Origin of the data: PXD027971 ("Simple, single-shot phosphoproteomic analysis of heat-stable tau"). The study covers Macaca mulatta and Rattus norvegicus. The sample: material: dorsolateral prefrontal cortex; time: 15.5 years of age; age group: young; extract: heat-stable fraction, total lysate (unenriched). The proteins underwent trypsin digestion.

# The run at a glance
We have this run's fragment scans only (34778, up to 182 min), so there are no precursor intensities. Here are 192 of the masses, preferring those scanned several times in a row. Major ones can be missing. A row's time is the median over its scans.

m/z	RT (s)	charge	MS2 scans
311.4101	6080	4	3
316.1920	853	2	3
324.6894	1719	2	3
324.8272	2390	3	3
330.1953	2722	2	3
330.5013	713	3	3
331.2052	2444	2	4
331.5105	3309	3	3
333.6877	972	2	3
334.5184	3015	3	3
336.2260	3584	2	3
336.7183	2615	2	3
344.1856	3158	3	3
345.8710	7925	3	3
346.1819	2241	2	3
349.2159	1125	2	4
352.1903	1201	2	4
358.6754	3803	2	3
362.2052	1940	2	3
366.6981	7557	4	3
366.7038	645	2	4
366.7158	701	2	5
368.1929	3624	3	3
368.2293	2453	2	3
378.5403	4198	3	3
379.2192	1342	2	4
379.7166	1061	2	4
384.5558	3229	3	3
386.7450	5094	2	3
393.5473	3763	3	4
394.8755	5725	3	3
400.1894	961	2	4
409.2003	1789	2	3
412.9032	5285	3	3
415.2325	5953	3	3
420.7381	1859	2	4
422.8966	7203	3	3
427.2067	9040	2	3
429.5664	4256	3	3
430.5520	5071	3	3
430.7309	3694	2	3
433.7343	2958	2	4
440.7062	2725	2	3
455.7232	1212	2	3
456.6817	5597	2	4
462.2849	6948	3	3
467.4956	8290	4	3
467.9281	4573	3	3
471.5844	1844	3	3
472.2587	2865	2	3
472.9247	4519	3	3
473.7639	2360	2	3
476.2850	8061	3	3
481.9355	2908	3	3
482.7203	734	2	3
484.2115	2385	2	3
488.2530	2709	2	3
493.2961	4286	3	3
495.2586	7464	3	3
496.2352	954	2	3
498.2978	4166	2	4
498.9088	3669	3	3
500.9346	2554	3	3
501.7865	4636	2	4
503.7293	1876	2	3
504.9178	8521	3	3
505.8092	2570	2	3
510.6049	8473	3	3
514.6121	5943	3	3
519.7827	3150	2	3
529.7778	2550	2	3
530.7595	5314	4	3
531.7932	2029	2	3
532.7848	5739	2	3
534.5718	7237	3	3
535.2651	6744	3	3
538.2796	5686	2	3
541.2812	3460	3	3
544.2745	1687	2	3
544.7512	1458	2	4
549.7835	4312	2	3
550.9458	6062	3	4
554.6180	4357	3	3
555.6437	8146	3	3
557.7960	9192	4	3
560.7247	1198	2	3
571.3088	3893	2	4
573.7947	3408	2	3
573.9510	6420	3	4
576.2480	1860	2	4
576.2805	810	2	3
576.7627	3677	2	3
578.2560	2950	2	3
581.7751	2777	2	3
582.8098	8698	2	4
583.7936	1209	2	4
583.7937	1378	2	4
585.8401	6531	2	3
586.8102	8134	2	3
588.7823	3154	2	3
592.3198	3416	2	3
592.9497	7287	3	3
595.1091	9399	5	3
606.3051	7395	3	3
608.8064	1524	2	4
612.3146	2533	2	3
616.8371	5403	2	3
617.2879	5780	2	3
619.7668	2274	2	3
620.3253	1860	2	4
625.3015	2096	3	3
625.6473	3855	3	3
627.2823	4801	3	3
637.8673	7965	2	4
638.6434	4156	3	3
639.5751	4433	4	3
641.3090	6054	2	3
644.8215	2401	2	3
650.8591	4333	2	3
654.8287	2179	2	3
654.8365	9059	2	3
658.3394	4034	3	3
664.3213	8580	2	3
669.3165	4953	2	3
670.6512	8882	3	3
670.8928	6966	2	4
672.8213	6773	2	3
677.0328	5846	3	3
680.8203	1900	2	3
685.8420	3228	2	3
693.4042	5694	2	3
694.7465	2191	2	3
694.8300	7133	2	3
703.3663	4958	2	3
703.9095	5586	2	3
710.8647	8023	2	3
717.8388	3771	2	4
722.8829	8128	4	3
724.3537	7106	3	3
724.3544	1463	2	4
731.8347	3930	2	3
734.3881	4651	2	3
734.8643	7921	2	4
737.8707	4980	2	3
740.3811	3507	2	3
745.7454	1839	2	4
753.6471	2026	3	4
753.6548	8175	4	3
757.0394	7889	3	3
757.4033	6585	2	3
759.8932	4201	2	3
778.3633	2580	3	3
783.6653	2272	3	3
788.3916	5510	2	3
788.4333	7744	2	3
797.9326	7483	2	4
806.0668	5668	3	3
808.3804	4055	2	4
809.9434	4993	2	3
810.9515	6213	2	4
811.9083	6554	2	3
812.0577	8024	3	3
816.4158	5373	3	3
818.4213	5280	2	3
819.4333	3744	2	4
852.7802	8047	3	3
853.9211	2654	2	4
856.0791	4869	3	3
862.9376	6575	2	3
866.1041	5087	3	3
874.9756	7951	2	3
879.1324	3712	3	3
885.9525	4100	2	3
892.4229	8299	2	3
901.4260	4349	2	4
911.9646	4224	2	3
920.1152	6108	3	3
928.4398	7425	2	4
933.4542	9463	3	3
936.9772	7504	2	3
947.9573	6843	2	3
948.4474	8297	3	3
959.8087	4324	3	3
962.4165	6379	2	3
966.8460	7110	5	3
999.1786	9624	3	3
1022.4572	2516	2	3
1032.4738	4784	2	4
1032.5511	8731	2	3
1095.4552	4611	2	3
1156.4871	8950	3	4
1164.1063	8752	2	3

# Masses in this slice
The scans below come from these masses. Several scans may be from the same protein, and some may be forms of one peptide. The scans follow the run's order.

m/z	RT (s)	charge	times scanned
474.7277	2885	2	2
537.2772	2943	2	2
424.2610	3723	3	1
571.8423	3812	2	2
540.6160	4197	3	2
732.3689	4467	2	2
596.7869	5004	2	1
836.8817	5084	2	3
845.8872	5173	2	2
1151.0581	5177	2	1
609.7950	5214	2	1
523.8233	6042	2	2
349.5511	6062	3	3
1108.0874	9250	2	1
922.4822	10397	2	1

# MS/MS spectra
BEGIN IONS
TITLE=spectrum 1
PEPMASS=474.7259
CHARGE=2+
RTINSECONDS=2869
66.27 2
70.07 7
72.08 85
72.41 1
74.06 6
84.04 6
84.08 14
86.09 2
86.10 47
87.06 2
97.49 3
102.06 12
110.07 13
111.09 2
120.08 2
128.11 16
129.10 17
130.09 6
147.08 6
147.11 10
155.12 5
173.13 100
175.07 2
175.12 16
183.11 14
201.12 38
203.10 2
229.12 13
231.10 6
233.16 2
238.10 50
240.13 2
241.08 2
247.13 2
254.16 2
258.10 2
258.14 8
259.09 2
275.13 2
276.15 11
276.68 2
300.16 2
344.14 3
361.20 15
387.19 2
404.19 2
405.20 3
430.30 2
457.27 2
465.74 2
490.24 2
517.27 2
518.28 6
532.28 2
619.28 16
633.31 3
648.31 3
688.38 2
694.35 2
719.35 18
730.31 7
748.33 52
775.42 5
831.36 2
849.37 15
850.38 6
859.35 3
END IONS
Candidate: VTEQ(deam)EWR
Match confidence: 98%
Could also be: none found
Source protein: Clathrin light chain (CLTB, H9FPR6)
Explained peaks:
y1	175.12
y2	361.20
y3	490.24
y4	619.28
y5	748.33
y6	849.37
b2	201.12
y5-18	730.31
y6-18	831.36
b2-18	183.11
a2	173.13
internal TE-28	203.10
internal TE	231.10
internal EQ(deam)-18	241.08
internal EQ(deam)	259.09
imm V	72.08
imm T	74.06
imm E-18	84.04
imm E	102.06

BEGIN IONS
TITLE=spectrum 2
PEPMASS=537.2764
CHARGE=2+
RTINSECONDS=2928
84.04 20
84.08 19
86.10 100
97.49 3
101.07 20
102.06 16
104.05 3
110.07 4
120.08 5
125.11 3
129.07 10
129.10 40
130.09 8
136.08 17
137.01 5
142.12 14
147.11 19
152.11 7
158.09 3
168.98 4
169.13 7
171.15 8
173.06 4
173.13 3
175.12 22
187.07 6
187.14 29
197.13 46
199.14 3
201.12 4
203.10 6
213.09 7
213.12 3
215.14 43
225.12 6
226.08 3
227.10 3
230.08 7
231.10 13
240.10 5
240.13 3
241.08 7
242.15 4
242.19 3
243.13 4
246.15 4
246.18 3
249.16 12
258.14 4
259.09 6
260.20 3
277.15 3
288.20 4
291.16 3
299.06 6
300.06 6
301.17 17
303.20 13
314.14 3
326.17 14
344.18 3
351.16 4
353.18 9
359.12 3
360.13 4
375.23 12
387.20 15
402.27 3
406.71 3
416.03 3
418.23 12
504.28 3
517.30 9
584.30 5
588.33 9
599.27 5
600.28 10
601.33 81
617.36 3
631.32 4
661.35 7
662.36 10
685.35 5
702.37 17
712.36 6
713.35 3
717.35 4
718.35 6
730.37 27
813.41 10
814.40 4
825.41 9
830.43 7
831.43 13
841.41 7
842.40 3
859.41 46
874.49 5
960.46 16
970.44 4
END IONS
Candidate: LTQ(deam)EPESIR
Match confidence: 99%
Could also be: none found
Source protein: Clathrin light chain (CLTB, H9FPR6)
Explained peaks:
y1	175.12
y2	288.20
y3	375.23
y4	504.28
y5	601.33
y5^2+	301.17
y6	730.37
y7	859.41
y8	960.46
b2	215.14
b3	344.18
y1-17	158.09
y5-17	584.30
y6-18	712.36
y7-18	841.41
b2-18	197.13
b3-18	326.17
a2	187.14
internal SI-28	173.13
internal SI	201.12
internal TQ(deam)-28	203.10
internal TQ(deam)-18	213.09
internal EP	227.10
internal TQ(deam)	231.10
internal Q(deam)E-18	241.08
internal Q(deam)E	259.09
internal PES	314.14
imm E-18	84.04
imm L/I	86.10
imm E	102.06

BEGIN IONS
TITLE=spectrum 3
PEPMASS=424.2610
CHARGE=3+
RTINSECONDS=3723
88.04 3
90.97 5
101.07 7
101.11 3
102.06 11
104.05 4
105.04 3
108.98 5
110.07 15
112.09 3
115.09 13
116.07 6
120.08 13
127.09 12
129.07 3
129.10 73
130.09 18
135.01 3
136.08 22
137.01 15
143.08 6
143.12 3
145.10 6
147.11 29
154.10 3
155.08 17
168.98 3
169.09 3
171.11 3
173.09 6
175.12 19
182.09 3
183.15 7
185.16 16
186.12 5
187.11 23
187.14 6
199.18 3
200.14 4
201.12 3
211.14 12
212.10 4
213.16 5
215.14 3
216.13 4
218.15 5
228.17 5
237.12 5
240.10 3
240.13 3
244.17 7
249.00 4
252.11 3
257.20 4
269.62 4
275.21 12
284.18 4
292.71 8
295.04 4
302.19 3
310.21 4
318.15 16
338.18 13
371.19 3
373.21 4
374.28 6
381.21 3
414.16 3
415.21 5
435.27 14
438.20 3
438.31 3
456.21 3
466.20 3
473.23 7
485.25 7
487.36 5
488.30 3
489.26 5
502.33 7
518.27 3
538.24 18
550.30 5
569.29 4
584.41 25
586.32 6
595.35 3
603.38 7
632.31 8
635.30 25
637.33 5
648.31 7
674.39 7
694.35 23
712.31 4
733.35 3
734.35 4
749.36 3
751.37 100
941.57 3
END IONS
Candidate: SKEQLTPLVKK
Match confidence: 99%
Could also be: none found
Source protein: Apolipoprotein A-II (APOA2, P02653)
Explained peaks:
y1	147.11
y2	275.21
y3	374.28
y4	487.36
y5	584.41
y5^2+	292.71
b2	216.13
b3^2+	173.09
b4	473.23
b4^2+	237.12
b5	586.32
y1-18	129.10
y1-17	130.09
y2-18	257.20
b4-17	456.21
b5-17	569.29
imm Q	101.07
imm K	101.11
imm E	102.06

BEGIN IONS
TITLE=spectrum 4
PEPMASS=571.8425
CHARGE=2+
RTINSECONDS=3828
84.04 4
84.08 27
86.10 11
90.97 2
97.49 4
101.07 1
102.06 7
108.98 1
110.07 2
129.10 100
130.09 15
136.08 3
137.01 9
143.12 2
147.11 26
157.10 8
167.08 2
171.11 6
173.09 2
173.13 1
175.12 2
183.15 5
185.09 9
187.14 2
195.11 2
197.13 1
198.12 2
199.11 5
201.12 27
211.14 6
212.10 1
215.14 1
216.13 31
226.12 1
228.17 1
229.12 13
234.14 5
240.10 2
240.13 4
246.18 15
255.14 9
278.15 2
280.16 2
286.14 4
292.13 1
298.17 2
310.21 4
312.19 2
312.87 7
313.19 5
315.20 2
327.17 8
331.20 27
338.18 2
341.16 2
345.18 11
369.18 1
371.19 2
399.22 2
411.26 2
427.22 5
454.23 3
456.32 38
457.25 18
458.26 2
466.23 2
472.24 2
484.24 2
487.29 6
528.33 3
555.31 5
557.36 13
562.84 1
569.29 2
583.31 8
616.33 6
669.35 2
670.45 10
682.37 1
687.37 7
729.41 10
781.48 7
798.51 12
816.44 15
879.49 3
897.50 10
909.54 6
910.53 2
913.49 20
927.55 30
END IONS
Relative to scan 3, the neutral mass is about 128.09 Da lighter. Recurring here: scan 3's b2 and y1. Shifted by that mass: that scan's y3 to 246.18 (y2 here), y5 to 456.32 (y4 here).
Candidate: SKEQLTPLVK
Match confidence: 99%
Could also be: none found
Source protein: Apolipoprotein A-II (APOA2, P02653)
Explained peaks:
y1	147.11
y2	246.18
y4	456.32
y5	557.36
y6	670.45
y7	798.51
y8	927.55
y9^2+	528.33
b2	216.13
b3	345.18
b6	687.37
b8	897.50
y1-18	129.10
y1-17	130.09
y2-18	228.17
y7-17	781.48
y8-18	909.54
y8-17	910.53
b2-18	198.12
b2-17	199.11
b3-18	327.17
b5-17	569.29
b6-18	669.35
b8-18	879.49
p-18^2+	562.84
internal PLV	310.21
internal LTP	312.19
internal EQL	371.19
internal TPLV	411.26
internal EQLT	472.24
imm E-18	84.04
imm K-17	84.08
imm L/I	86.10
imm Q	101.07
imm E	102.06
Probably co-isolated: VEPSLEGVPSK, charge 2, m/z 571.31; its peaks: b2 229.12, y2 234.14, y3 331.20, y5 487.29, y6 616.33, y7 729.41, y8 816.44, y9 913.49

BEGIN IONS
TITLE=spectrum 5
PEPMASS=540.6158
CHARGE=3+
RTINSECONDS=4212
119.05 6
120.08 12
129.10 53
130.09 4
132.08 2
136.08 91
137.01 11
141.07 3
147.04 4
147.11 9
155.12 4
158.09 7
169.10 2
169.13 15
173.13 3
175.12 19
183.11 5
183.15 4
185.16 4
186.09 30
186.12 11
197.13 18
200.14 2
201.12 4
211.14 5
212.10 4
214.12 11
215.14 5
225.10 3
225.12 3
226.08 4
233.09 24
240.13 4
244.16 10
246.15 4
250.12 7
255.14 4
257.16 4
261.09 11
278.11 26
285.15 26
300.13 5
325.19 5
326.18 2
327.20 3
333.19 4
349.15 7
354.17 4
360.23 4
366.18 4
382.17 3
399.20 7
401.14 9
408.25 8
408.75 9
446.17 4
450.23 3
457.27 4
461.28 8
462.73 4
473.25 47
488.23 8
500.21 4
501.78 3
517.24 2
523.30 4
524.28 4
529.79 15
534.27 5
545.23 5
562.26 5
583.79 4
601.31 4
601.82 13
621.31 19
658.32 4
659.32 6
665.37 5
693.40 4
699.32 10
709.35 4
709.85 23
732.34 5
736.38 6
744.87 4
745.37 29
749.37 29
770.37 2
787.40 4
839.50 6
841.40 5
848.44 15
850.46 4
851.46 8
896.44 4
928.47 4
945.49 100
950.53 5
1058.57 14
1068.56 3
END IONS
Candidate: YNANVLPVQC(cam)TGKR
Match confidence: 99%
Could also be: none found
Source protein: Sodium/potassium-transporting ATPase subunit beta (EGK_01942, G7MFA0)
Explained peaks:
y1	175.12
y3	360.23
y4	461.28
y5	621.31
y6	749.37
y7	848.44
y8	945.49
y8^2+	473.25
y9	1058.57
y9^2+	529.79
b2	278.11
b3	349.15
b5	562.26
y1-17	158.09
y6-17	732.34
y6-18^2+	366.18
y8-17	928.47
b2-17	261.09
b4-17	446.17
b5-17	545.23
b6-17	658.32
a2	250.12
internal PV-28	169.13
internal LP-28	183.15
internal NA	186.09
internal GK	186.12
internal PV	197.13
internal LP	211.14
internal NV	214.12
internal ANV	285.15
internal NAN	300.13
internal PVQ	325.19
internal NVL	327.20
internal NANV	399.20
imm Y	136.08

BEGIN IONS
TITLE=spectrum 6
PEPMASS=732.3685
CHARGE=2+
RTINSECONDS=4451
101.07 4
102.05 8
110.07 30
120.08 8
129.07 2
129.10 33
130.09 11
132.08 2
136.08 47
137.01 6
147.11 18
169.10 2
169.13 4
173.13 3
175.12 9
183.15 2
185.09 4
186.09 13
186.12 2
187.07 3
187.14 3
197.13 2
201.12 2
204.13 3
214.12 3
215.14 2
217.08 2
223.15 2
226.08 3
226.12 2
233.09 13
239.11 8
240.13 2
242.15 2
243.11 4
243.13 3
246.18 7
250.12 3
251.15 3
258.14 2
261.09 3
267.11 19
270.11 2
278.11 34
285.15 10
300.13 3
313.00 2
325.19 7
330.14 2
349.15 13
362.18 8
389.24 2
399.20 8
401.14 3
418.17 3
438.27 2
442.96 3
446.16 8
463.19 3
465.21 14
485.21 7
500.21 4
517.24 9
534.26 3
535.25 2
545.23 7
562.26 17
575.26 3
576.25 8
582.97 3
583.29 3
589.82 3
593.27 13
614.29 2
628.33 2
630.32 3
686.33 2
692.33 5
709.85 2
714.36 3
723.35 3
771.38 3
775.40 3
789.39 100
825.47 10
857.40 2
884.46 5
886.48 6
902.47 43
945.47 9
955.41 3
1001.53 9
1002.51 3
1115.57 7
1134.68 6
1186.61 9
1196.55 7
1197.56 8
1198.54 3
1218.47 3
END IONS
Against scan 5, the neutral mass is about 156.10 Da lighter. Shared peaks include that scan's b2, b3 and b5. Shifted by that mass: scan 5's y3 to 204.13 (y2 here), y5 to 465.21 (y4 here), y6 to 593.27 (y5 here), y7 to 692.33 (y6 here), y8 to 789.39 (y7 here).
Candidate: YNANVLPVQC(cam)TGK
Match confidence: 99%
Could also be: none found
Source protein: Sodium/potassium-transporting ATPase subunit beta (EGK_01942, G7MFA0)
Explained peaks:
y1	147.11
y2	204.13
y4	465.21
y5	593.27
y6	692.33
y7	789.39
y8	902.47
y9	1001.53
y10	1115.57
y11	1186.61
b2	278.11
b3	349.15
b4	463.19
b5	562.26
y1-18	129.10
y1-17	130.09
y2-18	186.12
y5-18	575.26
y5-17	576.25
y7-18	771.38
y8-18	884.46
b2-17	261.09
b4-17	446.16
b5-17	545.23
a2	250.12
a5	534.26
p-18^2+	723.35
internal PV-28	169.13
internal NA	186.09
internal PV	197.13
internal NV	214.12
internal ANV	285.15
internal PVQ	325.19
internal NANV	399.20
internal LPVQ	438.27
internal PVQC(cam)	485.21
imm Q	101.07
imm Y	136.08

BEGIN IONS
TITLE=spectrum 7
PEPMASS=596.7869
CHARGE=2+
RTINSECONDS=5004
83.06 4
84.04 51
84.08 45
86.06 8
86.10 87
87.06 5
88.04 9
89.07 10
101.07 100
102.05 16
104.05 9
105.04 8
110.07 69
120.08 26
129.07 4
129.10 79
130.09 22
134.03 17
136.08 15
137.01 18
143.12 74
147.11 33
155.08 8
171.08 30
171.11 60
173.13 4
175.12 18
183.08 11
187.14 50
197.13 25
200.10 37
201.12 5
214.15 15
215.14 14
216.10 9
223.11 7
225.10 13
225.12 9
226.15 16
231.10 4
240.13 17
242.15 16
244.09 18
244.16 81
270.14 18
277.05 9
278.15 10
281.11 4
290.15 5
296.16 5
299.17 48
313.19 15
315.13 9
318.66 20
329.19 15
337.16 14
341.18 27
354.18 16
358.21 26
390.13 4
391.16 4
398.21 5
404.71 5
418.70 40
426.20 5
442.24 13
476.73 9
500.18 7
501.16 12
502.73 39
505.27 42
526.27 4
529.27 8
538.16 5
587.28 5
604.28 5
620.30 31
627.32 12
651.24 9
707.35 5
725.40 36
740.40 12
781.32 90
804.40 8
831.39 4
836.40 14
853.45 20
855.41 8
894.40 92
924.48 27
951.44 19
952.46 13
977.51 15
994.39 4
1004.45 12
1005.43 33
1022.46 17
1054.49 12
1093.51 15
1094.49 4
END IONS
Candidate: none found

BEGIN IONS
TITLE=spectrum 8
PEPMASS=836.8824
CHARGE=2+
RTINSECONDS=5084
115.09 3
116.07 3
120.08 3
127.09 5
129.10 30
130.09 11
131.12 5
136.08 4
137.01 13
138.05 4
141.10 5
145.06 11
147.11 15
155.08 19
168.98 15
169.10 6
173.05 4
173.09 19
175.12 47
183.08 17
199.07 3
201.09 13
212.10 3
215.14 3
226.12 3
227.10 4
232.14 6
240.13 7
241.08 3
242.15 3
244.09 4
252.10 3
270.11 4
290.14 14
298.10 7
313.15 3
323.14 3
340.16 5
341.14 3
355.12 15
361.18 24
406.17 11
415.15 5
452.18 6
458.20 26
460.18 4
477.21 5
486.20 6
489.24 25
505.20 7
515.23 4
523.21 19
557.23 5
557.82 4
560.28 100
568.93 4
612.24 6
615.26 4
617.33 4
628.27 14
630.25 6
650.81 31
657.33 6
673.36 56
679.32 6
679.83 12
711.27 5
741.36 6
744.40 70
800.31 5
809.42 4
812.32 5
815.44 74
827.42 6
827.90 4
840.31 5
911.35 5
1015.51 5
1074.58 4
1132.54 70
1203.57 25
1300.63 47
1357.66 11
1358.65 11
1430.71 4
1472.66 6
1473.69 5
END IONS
Candidate: EAN(-nh3)GPADGYAAIAQADR
Match confidence: 70%
Could also be: none found
Source protein: Clathrin light chain (CLTB, H9FPR6), if the peptide is right
Explained peaks:
y1	175.12
y2	290.14
y3	361.18
y4	489.24
y5	560.28
y6	673.36
y7	744.40
y8	815.44
y15	1472.66
b2	201.09
b3	298.10
b4	355.12
b5	452.18
b6	523.21
y11-18	1132.54
y12-18	1203.57
y13-18	1300.63
y13-18^2+	650.81
y14-18	1357.66
y14-17	1358.65
y14-18^2+	679.32
y14-17^2+	679.83
b2-18	183.08
b6-18	505.20
b9-18	840.31
b10-18	911.35
a2	173.09
a3	270.11
internal GP-28	127.09
internal PA-28	141.10
internal DG-28	145.06
internal GP	155.08
internal PA	169.10
internal DG	173.05
internal GPA	226.12
internal ADG	244.09
internal N(-nh3)GP	252.10
internal AN(-nh3)GP	323.14
internal GPAD	341.14
imm Y	136.08

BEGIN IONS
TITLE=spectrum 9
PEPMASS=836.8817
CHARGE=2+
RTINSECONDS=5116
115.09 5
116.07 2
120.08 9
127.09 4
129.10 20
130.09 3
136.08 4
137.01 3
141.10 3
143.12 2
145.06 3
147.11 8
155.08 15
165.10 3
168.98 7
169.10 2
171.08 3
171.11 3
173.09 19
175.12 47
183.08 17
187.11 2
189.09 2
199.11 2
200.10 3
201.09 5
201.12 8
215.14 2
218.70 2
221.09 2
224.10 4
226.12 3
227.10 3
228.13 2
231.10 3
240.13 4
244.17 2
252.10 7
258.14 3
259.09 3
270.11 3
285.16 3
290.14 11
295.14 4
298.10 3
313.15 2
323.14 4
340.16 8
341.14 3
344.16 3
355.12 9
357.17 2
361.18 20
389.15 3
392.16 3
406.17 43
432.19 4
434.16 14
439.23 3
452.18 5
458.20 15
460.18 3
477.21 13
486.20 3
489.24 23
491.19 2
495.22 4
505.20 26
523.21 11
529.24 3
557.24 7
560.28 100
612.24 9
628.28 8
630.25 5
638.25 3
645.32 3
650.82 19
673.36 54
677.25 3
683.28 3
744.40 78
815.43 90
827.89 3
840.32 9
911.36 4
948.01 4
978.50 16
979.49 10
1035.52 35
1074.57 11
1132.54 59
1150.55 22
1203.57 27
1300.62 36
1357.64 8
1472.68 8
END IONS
Candidate: EAN(-nh3)GPADGYAAIAQADR
Match confidence: 75%
Could also be: none found
Source protein: Clathrin light chain (CLTB, H9FPR6), if the peptide is right
Explained peaks:
y1	175.12
y2	290.14
y3	361.18
y4	489.24
y5	560.28
y6	673.36
y7	744.40
y8	815.43
y9	978.50
y10	1035.52
y11	1150.55
y15	1472.68
b2	201.09
b3	298.10
b4	355.12
b5	452.18
b6	523.21
y3-17	344.16
y11-18	1132.54
y12-18	1203.57
y13-18	1300.62
y13-18^2+	650.82
y14-18	1357.64
b2-18	183.08
b5-18	434.16
b6-18	505.20
b8-18	677.25
b9-18	840.32
a2	173.09
a3	270.11
a6	495.22
internal GP-28	127.09
internal PA-28	141.10
internal GP	155.08
internal PA	169.10
internal AQ	200.10
internal GY	221.09
internal GPA	226.12
internal N(-nh3)GP	252.10
internal AN(-nh3)GP	323.14
internal GPAD	341.14
imm Y	136.08

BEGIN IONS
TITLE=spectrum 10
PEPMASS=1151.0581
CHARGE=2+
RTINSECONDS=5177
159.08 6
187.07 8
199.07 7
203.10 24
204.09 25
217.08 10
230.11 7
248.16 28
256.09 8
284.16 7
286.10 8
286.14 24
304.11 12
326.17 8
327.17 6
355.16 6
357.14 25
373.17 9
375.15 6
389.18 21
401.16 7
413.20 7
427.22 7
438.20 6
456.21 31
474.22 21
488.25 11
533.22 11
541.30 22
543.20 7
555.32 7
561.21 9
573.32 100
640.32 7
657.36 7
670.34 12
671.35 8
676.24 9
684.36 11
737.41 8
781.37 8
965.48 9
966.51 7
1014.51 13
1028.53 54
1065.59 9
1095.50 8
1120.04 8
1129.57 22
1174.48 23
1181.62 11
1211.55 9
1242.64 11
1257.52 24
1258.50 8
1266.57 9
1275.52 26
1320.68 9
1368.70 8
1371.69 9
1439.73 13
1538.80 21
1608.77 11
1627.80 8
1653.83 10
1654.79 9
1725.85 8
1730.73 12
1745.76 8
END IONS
Candidate: VGESTPVSEKPVSAAVDASASESP
Match confidence: 90%
Could also be: none found
Source protein: PDZ GRASP-type domain-containing protein (EGK_04526, G7N8A5)
Explained peaks:
y2	203.10
b3	286.14
b4	373.17
b5	474.22
b7	670.34
b10	1014.51
b14	1368.70
b15	1439.73
b16	1538.80
b17	1653.83
y4-18	401.16
b5-18	456.21
b13-18^2+	640.32
internal SAA	230.11
internal PVS	284.16
internal SES-18	286.10
internal SES	304.11
internal GEST	375.15
internal PVSE	413.20
internal PVSEK	541.30

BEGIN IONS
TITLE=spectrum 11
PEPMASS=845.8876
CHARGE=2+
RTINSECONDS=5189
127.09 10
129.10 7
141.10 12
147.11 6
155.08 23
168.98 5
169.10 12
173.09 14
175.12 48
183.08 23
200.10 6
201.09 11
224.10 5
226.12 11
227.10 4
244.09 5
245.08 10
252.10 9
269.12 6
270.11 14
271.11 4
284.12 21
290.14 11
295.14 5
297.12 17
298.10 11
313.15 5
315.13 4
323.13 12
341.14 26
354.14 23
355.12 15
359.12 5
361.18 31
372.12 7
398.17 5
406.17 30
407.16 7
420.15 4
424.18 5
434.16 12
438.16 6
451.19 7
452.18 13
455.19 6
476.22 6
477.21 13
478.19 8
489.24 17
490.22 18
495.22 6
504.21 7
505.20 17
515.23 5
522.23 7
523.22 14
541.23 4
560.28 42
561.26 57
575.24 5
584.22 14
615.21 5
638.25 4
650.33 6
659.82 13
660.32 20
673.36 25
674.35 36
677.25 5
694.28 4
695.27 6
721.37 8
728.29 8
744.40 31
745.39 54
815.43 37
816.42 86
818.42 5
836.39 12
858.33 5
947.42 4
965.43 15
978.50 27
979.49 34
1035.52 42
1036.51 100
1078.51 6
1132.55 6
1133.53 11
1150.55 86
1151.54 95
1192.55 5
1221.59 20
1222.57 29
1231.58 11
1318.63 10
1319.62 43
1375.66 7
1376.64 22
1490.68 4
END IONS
Candidate: EANGPADGYAAIAQ(deam)ADR
Match confidence: 80%
Could also be: none found
Source protein: Clathrin light chain (CLTB, H9FPR6), if the peptide is right
Explained peaks:
y1	175.12
y2	290.14
y3	361.18
y4	490.22
y5	561.26
y6	674.35
y7	745.39
y8	816.42
y9	979.49
y10	1036.51
y11	1151.54
y12	1222.57
y13	1319.62
y13^2+	660.32
y14	1376.64
y15	1490.68
b2	201.09
b3	315.13
y11-18	1133.53
b2-18	183.08
b3-18	297.12
b3-17	298.10
b4-18	354.14
b4-17	355.12
b5-18	451.19
b5-17	452.18
b6-18	522.23
b6-17	523.22
b7-17	638.25
b8-18	694.28
b8-17	695.27
b9-17	858.33
a2	173.09
internal GP-28	127.09
internal PA-28	141.10
internal GP	155.08
internal PA	169.10
internal GPA	226.12
internal ADG	244.09
internal NGP	269.12
internal PAD	284.12
internal GPAD	341.14
internal PADGY	504.21
internal PADGYA	575.24

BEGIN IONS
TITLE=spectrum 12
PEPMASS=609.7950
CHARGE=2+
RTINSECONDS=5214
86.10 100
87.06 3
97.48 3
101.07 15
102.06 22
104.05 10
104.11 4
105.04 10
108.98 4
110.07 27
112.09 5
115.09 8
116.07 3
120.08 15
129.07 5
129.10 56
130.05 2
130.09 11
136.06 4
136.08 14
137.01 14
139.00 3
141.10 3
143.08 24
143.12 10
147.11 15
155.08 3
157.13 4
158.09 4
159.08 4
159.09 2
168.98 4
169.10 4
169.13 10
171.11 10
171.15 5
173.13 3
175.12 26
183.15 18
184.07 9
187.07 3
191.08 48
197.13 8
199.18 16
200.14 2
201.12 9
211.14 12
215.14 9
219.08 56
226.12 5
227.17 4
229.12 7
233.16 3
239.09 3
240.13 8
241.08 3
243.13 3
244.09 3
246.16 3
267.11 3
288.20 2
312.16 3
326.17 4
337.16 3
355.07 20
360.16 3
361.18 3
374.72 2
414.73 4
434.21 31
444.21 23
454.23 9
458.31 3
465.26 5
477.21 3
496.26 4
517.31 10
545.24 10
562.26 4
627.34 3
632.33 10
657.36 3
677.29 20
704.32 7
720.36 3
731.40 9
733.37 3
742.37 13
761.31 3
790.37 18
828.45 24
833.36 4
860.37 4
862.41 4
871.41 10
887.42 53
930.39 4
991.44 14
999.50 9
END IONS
Candidate: SMLPLDQPSCK
Match confidence: 99%
Could also be: none found
Source protein: Endophilin-A2 (EGK_09938, G7NLX0)
Explained peaks:
y1	147.11
y3	337.16
y4	434.21
y5	562.26
y6	677.29
y7	790.37
y8	887.42
y8^2+	444.21
b2	219.08
y1-18	129.10
y1-17	130.09
y5-17	545.24
a2	191.08
internal PLD	326.17
internal PLDQ	454.23
imm L/I	86.10
imm Q	101.07
imm M	104.05

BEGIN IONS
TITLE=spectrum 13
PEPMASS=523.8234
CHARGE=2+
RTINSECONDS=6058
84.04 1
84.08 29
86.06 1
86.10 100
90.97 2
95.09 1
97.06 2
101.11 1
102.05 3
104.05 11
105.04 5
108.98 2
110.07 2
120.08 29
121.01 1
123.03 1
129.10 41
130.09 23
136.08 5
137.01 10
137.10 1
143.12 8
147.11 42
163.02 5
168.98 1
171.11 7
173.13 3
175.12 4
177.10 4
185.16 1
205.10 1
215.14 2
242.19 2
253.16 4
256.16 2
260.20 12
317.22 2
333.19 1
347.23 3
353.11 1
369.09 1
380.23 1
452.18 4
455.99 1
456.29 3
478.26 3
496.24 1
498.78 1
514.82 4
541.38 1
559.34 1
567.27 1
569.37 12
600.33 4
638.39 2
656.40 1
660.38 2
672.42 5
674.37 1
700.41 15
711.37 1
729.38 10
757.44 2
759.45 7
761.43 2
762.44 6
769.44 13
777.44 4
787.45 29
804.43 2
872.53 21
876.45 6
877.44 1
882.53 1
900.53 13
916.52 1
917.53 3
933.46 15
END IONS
Candidate: LRSVLMSLK
Match confidence: 99%
Could also be: none found
Source protein: Clathrin light chain (CLTB, H9FPR6)
Explained peaks:
y1	147.11
y2	260.20
y3	347.23
y4	478.26
y7	777.44
b4	456.29
b5	569.37
b6	700.41
b7	787.45
b8	900.53
y1-18	129.10
y1-17	130.09
y2-18	242.19
y8-17	916.52
b2-17	253.16
b7-18	769.44
a5	541.38
a6	672.42
a7	759.45
a8	872.53
p-18^2+	514.82
imm K-17	84.08
imm L/I	86.10
imm K	101.11
imm M	104.05

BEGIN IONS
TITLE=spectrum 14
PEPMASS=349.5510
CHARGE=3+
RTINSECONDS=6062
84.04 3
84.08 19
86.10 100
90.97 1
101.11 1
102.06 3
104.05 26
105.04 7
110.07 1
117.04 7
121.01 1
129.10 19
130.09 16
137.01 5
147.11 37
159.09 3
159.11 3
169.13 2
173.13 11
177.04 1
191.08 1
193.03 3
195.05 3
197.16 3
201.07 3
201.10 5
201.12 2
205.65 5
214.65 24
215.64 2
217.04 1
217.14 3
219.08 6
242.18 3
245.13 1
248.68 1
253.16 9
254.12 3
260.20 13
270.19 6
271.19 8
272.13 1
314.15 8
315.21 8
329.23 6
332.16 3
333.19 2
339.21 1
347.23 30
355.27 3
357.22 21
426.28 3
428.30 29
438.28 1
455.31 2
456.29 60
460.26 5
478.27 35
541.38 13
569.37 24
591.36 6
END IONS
Same neutral mass as scan 13, at another charge and at about the same time. Shared peaks include that scan's b4, b5, y1, y2, y3 and y4.
Candidate: LRSVLMSLK
Match confidence: 99%
Could also be: none found
Source protein: Clathrin light chain (CLTB, H9FPR6)
Explained peaks:
y1	147.11
y2	260.20
y3	347.23
y4	478.27
y5	591.36
b2	270.19
b3	357.22
b4	456.29
b5	569.37
y1-18	129.10
y1-17	130.09
y2-18	242.18
y4-18	460.26
b2-17	253.16
b3-18	339.21
b4-18	438.28
a3	329.23
a4	428.30
a5	541.38
internal SL-28	173.13
internal MS-28	191.08
internal MS-18	201.07
internal SL	201.12
internal LM-28	217.14
internal MS	219.08
internal LM	245.13
internal LMS-18	314.15
internal LMS	332.16
imm K-17	84.08
imm L/I	86.10
imm K	101.11
imm M	104.05

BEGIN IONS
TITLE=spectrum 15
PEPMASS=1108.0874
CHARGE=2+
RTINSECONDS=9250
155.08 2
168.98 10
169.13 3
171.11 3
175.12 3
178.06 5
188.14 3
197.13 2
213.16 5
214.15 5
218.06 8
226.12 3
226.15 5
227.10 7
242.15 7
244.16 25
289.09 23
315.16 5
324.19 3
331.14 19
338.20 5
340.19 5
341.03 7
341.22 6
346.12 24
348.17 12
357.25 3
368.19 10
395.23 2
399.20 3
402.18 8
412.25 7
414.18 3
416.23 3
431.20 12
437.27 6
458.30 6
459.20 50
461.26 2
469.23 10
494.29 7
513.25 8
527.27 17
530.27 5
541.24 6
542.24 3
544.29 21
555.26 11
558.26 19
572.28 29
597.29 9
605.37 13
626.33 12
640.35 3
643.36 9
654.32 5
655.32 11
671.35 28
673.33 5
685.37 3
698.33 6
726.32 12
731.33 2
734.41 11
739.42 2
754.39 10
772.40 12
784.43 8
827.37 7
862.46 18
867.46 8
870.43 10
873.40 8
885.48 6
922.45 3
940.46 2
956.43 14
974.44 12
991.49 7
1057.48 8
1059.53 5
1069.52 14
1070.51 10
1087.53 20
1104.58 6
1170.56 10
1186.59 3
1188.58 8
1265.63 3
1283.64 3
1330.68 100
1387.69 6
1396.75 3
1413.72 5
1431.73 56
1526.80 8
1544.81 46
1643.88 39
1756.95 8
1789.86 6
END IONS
Candidate: LGC(cam)QIVLTPELEGAEFTLPK
Match confidence: 99%
Could also be: none found
Source protein: Ferredoxin-2, mitochondrial (FDX2, A0A5F8AEX5)
Explained peaks:
y2	244.16
y3	357.25
y4	458.30
y5	605.37
y6	734.41
y8	862.46
y10	1104.58
y12	1330.68
y13	1431.73
y14	1544.81
y15	1643.88
y16	1756.95
b2	171.11
b3	331.14
b4	459.20
b5	572.28
b6	671.35
b7	784.43
b8	885.48
y2-18	226.15
y10-17^2+	544.29
y13-18	1413.72
y14-18	1526.80
b5-17	555.26
b6-17	654.32
b8-18	867.46
a4	431.20
a6	643.36
internal IV	213.16
internal QI-28	214.15
internal GC(cam)	218.06
internal PE	227.10
internal QI	242.15
internal C(cam)Q	289.09
internal PEL	340.19
internal QIV	341.22
internal GC(cam)Q	346.12
internal C(cam)QI	402.18
internal PELE	469.23
internal PELEGA	597.29

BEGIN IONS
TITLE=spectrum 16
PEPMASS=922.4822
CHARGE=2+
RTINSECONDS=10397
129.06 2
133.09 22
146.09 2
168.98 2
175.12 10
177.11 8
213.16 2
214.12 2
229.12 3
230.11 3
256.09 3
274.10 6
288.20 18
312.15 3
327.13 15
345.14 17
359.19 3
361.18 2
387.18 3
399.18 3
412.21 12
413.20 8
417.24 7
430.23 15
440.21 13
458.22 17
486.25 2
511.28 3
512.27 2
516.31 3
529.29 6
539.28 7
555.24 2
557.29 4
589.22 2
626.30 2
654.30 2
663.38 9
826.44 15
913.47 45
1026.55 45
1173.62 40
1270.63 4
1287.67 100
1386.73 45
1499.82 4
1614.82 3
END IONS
Candidate: AGTDLVNFLSYFVELR
Match confidence: 99%
Could also be: none found
Source protein: Apolipoprotein A-II (APOA2, P02653)
Explained peaks:
y1	175.12
y2	288.20
y3	417.24
y4	516.31
y5	663.38
y6	826.44
y7	913.47
y8	1026.55
y9	1173.62
y10	1287.67
y11	1386.73
y12	1499.82
b2	129.06
b3	230.11
b4	345.14
b5	458.22
b6	557.29
y10-17	1270.63
b4-18	327.13
b5-18	440.21
b6-18	539.28
b7-17	654.30
a5	430.23
a6	529.29
internal LV	213.16
internal VN	214.12
internal DL	229.12
internal GTD-18	256.09
internal GTD	274.10
internal VNF	361.18
internal GTDL	387.18

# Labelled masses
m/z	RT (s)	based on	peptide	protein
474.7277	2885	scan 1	VTEQ(deam)EWR	CLTB
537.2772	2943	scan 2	LTQ(deam)EPESIR	CLTB
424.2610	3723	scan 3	SKEQLTPLVKK	APOA2
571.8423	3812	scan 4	SKEQLTPLVK	APOA2
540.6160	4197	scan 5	YNANVLPVQC(cam)TGKR	Sodium/potassium-transporting ATPase subunit beta (G7MFA0)
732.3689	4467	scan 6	YNANVLPVQC(cam)TGK	Sodium/potassium-transporting ATPase subunit beta (G7MFA0)
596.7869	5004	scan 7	unlabelled	-
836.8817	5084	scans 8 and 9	EAN(-nh3)GPADGYAAIAQADR (uncertain)	CLTB, if the peptide is right
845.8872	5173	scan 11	EANGPADGYAAIAQ(deam)ADR (uncertain)	CLTB, if the peptide is right
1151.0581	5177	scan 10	VGESTPVSEKPVSAAVDASASESP	PDZ GRASP-type domain-containing protein (G7N8A5)
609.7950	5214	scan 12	SMLPLDQPSCK	Endophilin-A2 (G7NLX0)
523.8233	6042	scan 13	LRSVLMSLK	CLTB
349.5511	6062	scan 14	LRSVLMSLK	CLTB
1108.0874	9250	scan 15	LGC(cam)QIVLTPELEGAEFTLPK	FDX2
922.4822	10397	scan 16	AGTDLVNFLSYFVELR	APOA2

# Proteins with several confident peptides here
- Scans 1, 2, 13 and 14: 3 peptides of Clathrin light chain (CLTB, H9FPR6). These scans cover residues 96-104, 123-129 and 215-223 of its 229 residues. Scans 8, 9 and 11 may belong here too.
- Scans 3, 4 and 16: 3 peptides of Apolipoprotein A-II (APOA2, P02653). These scans cover residues 45-71 of its 77 residues.
- Scans 5 and 6: 2 peptides of Sodium/potassium-transporting ATPase subunit beta (EGK_01942, G7MFA0). These scans cover residues 206-219 of its 305 residues.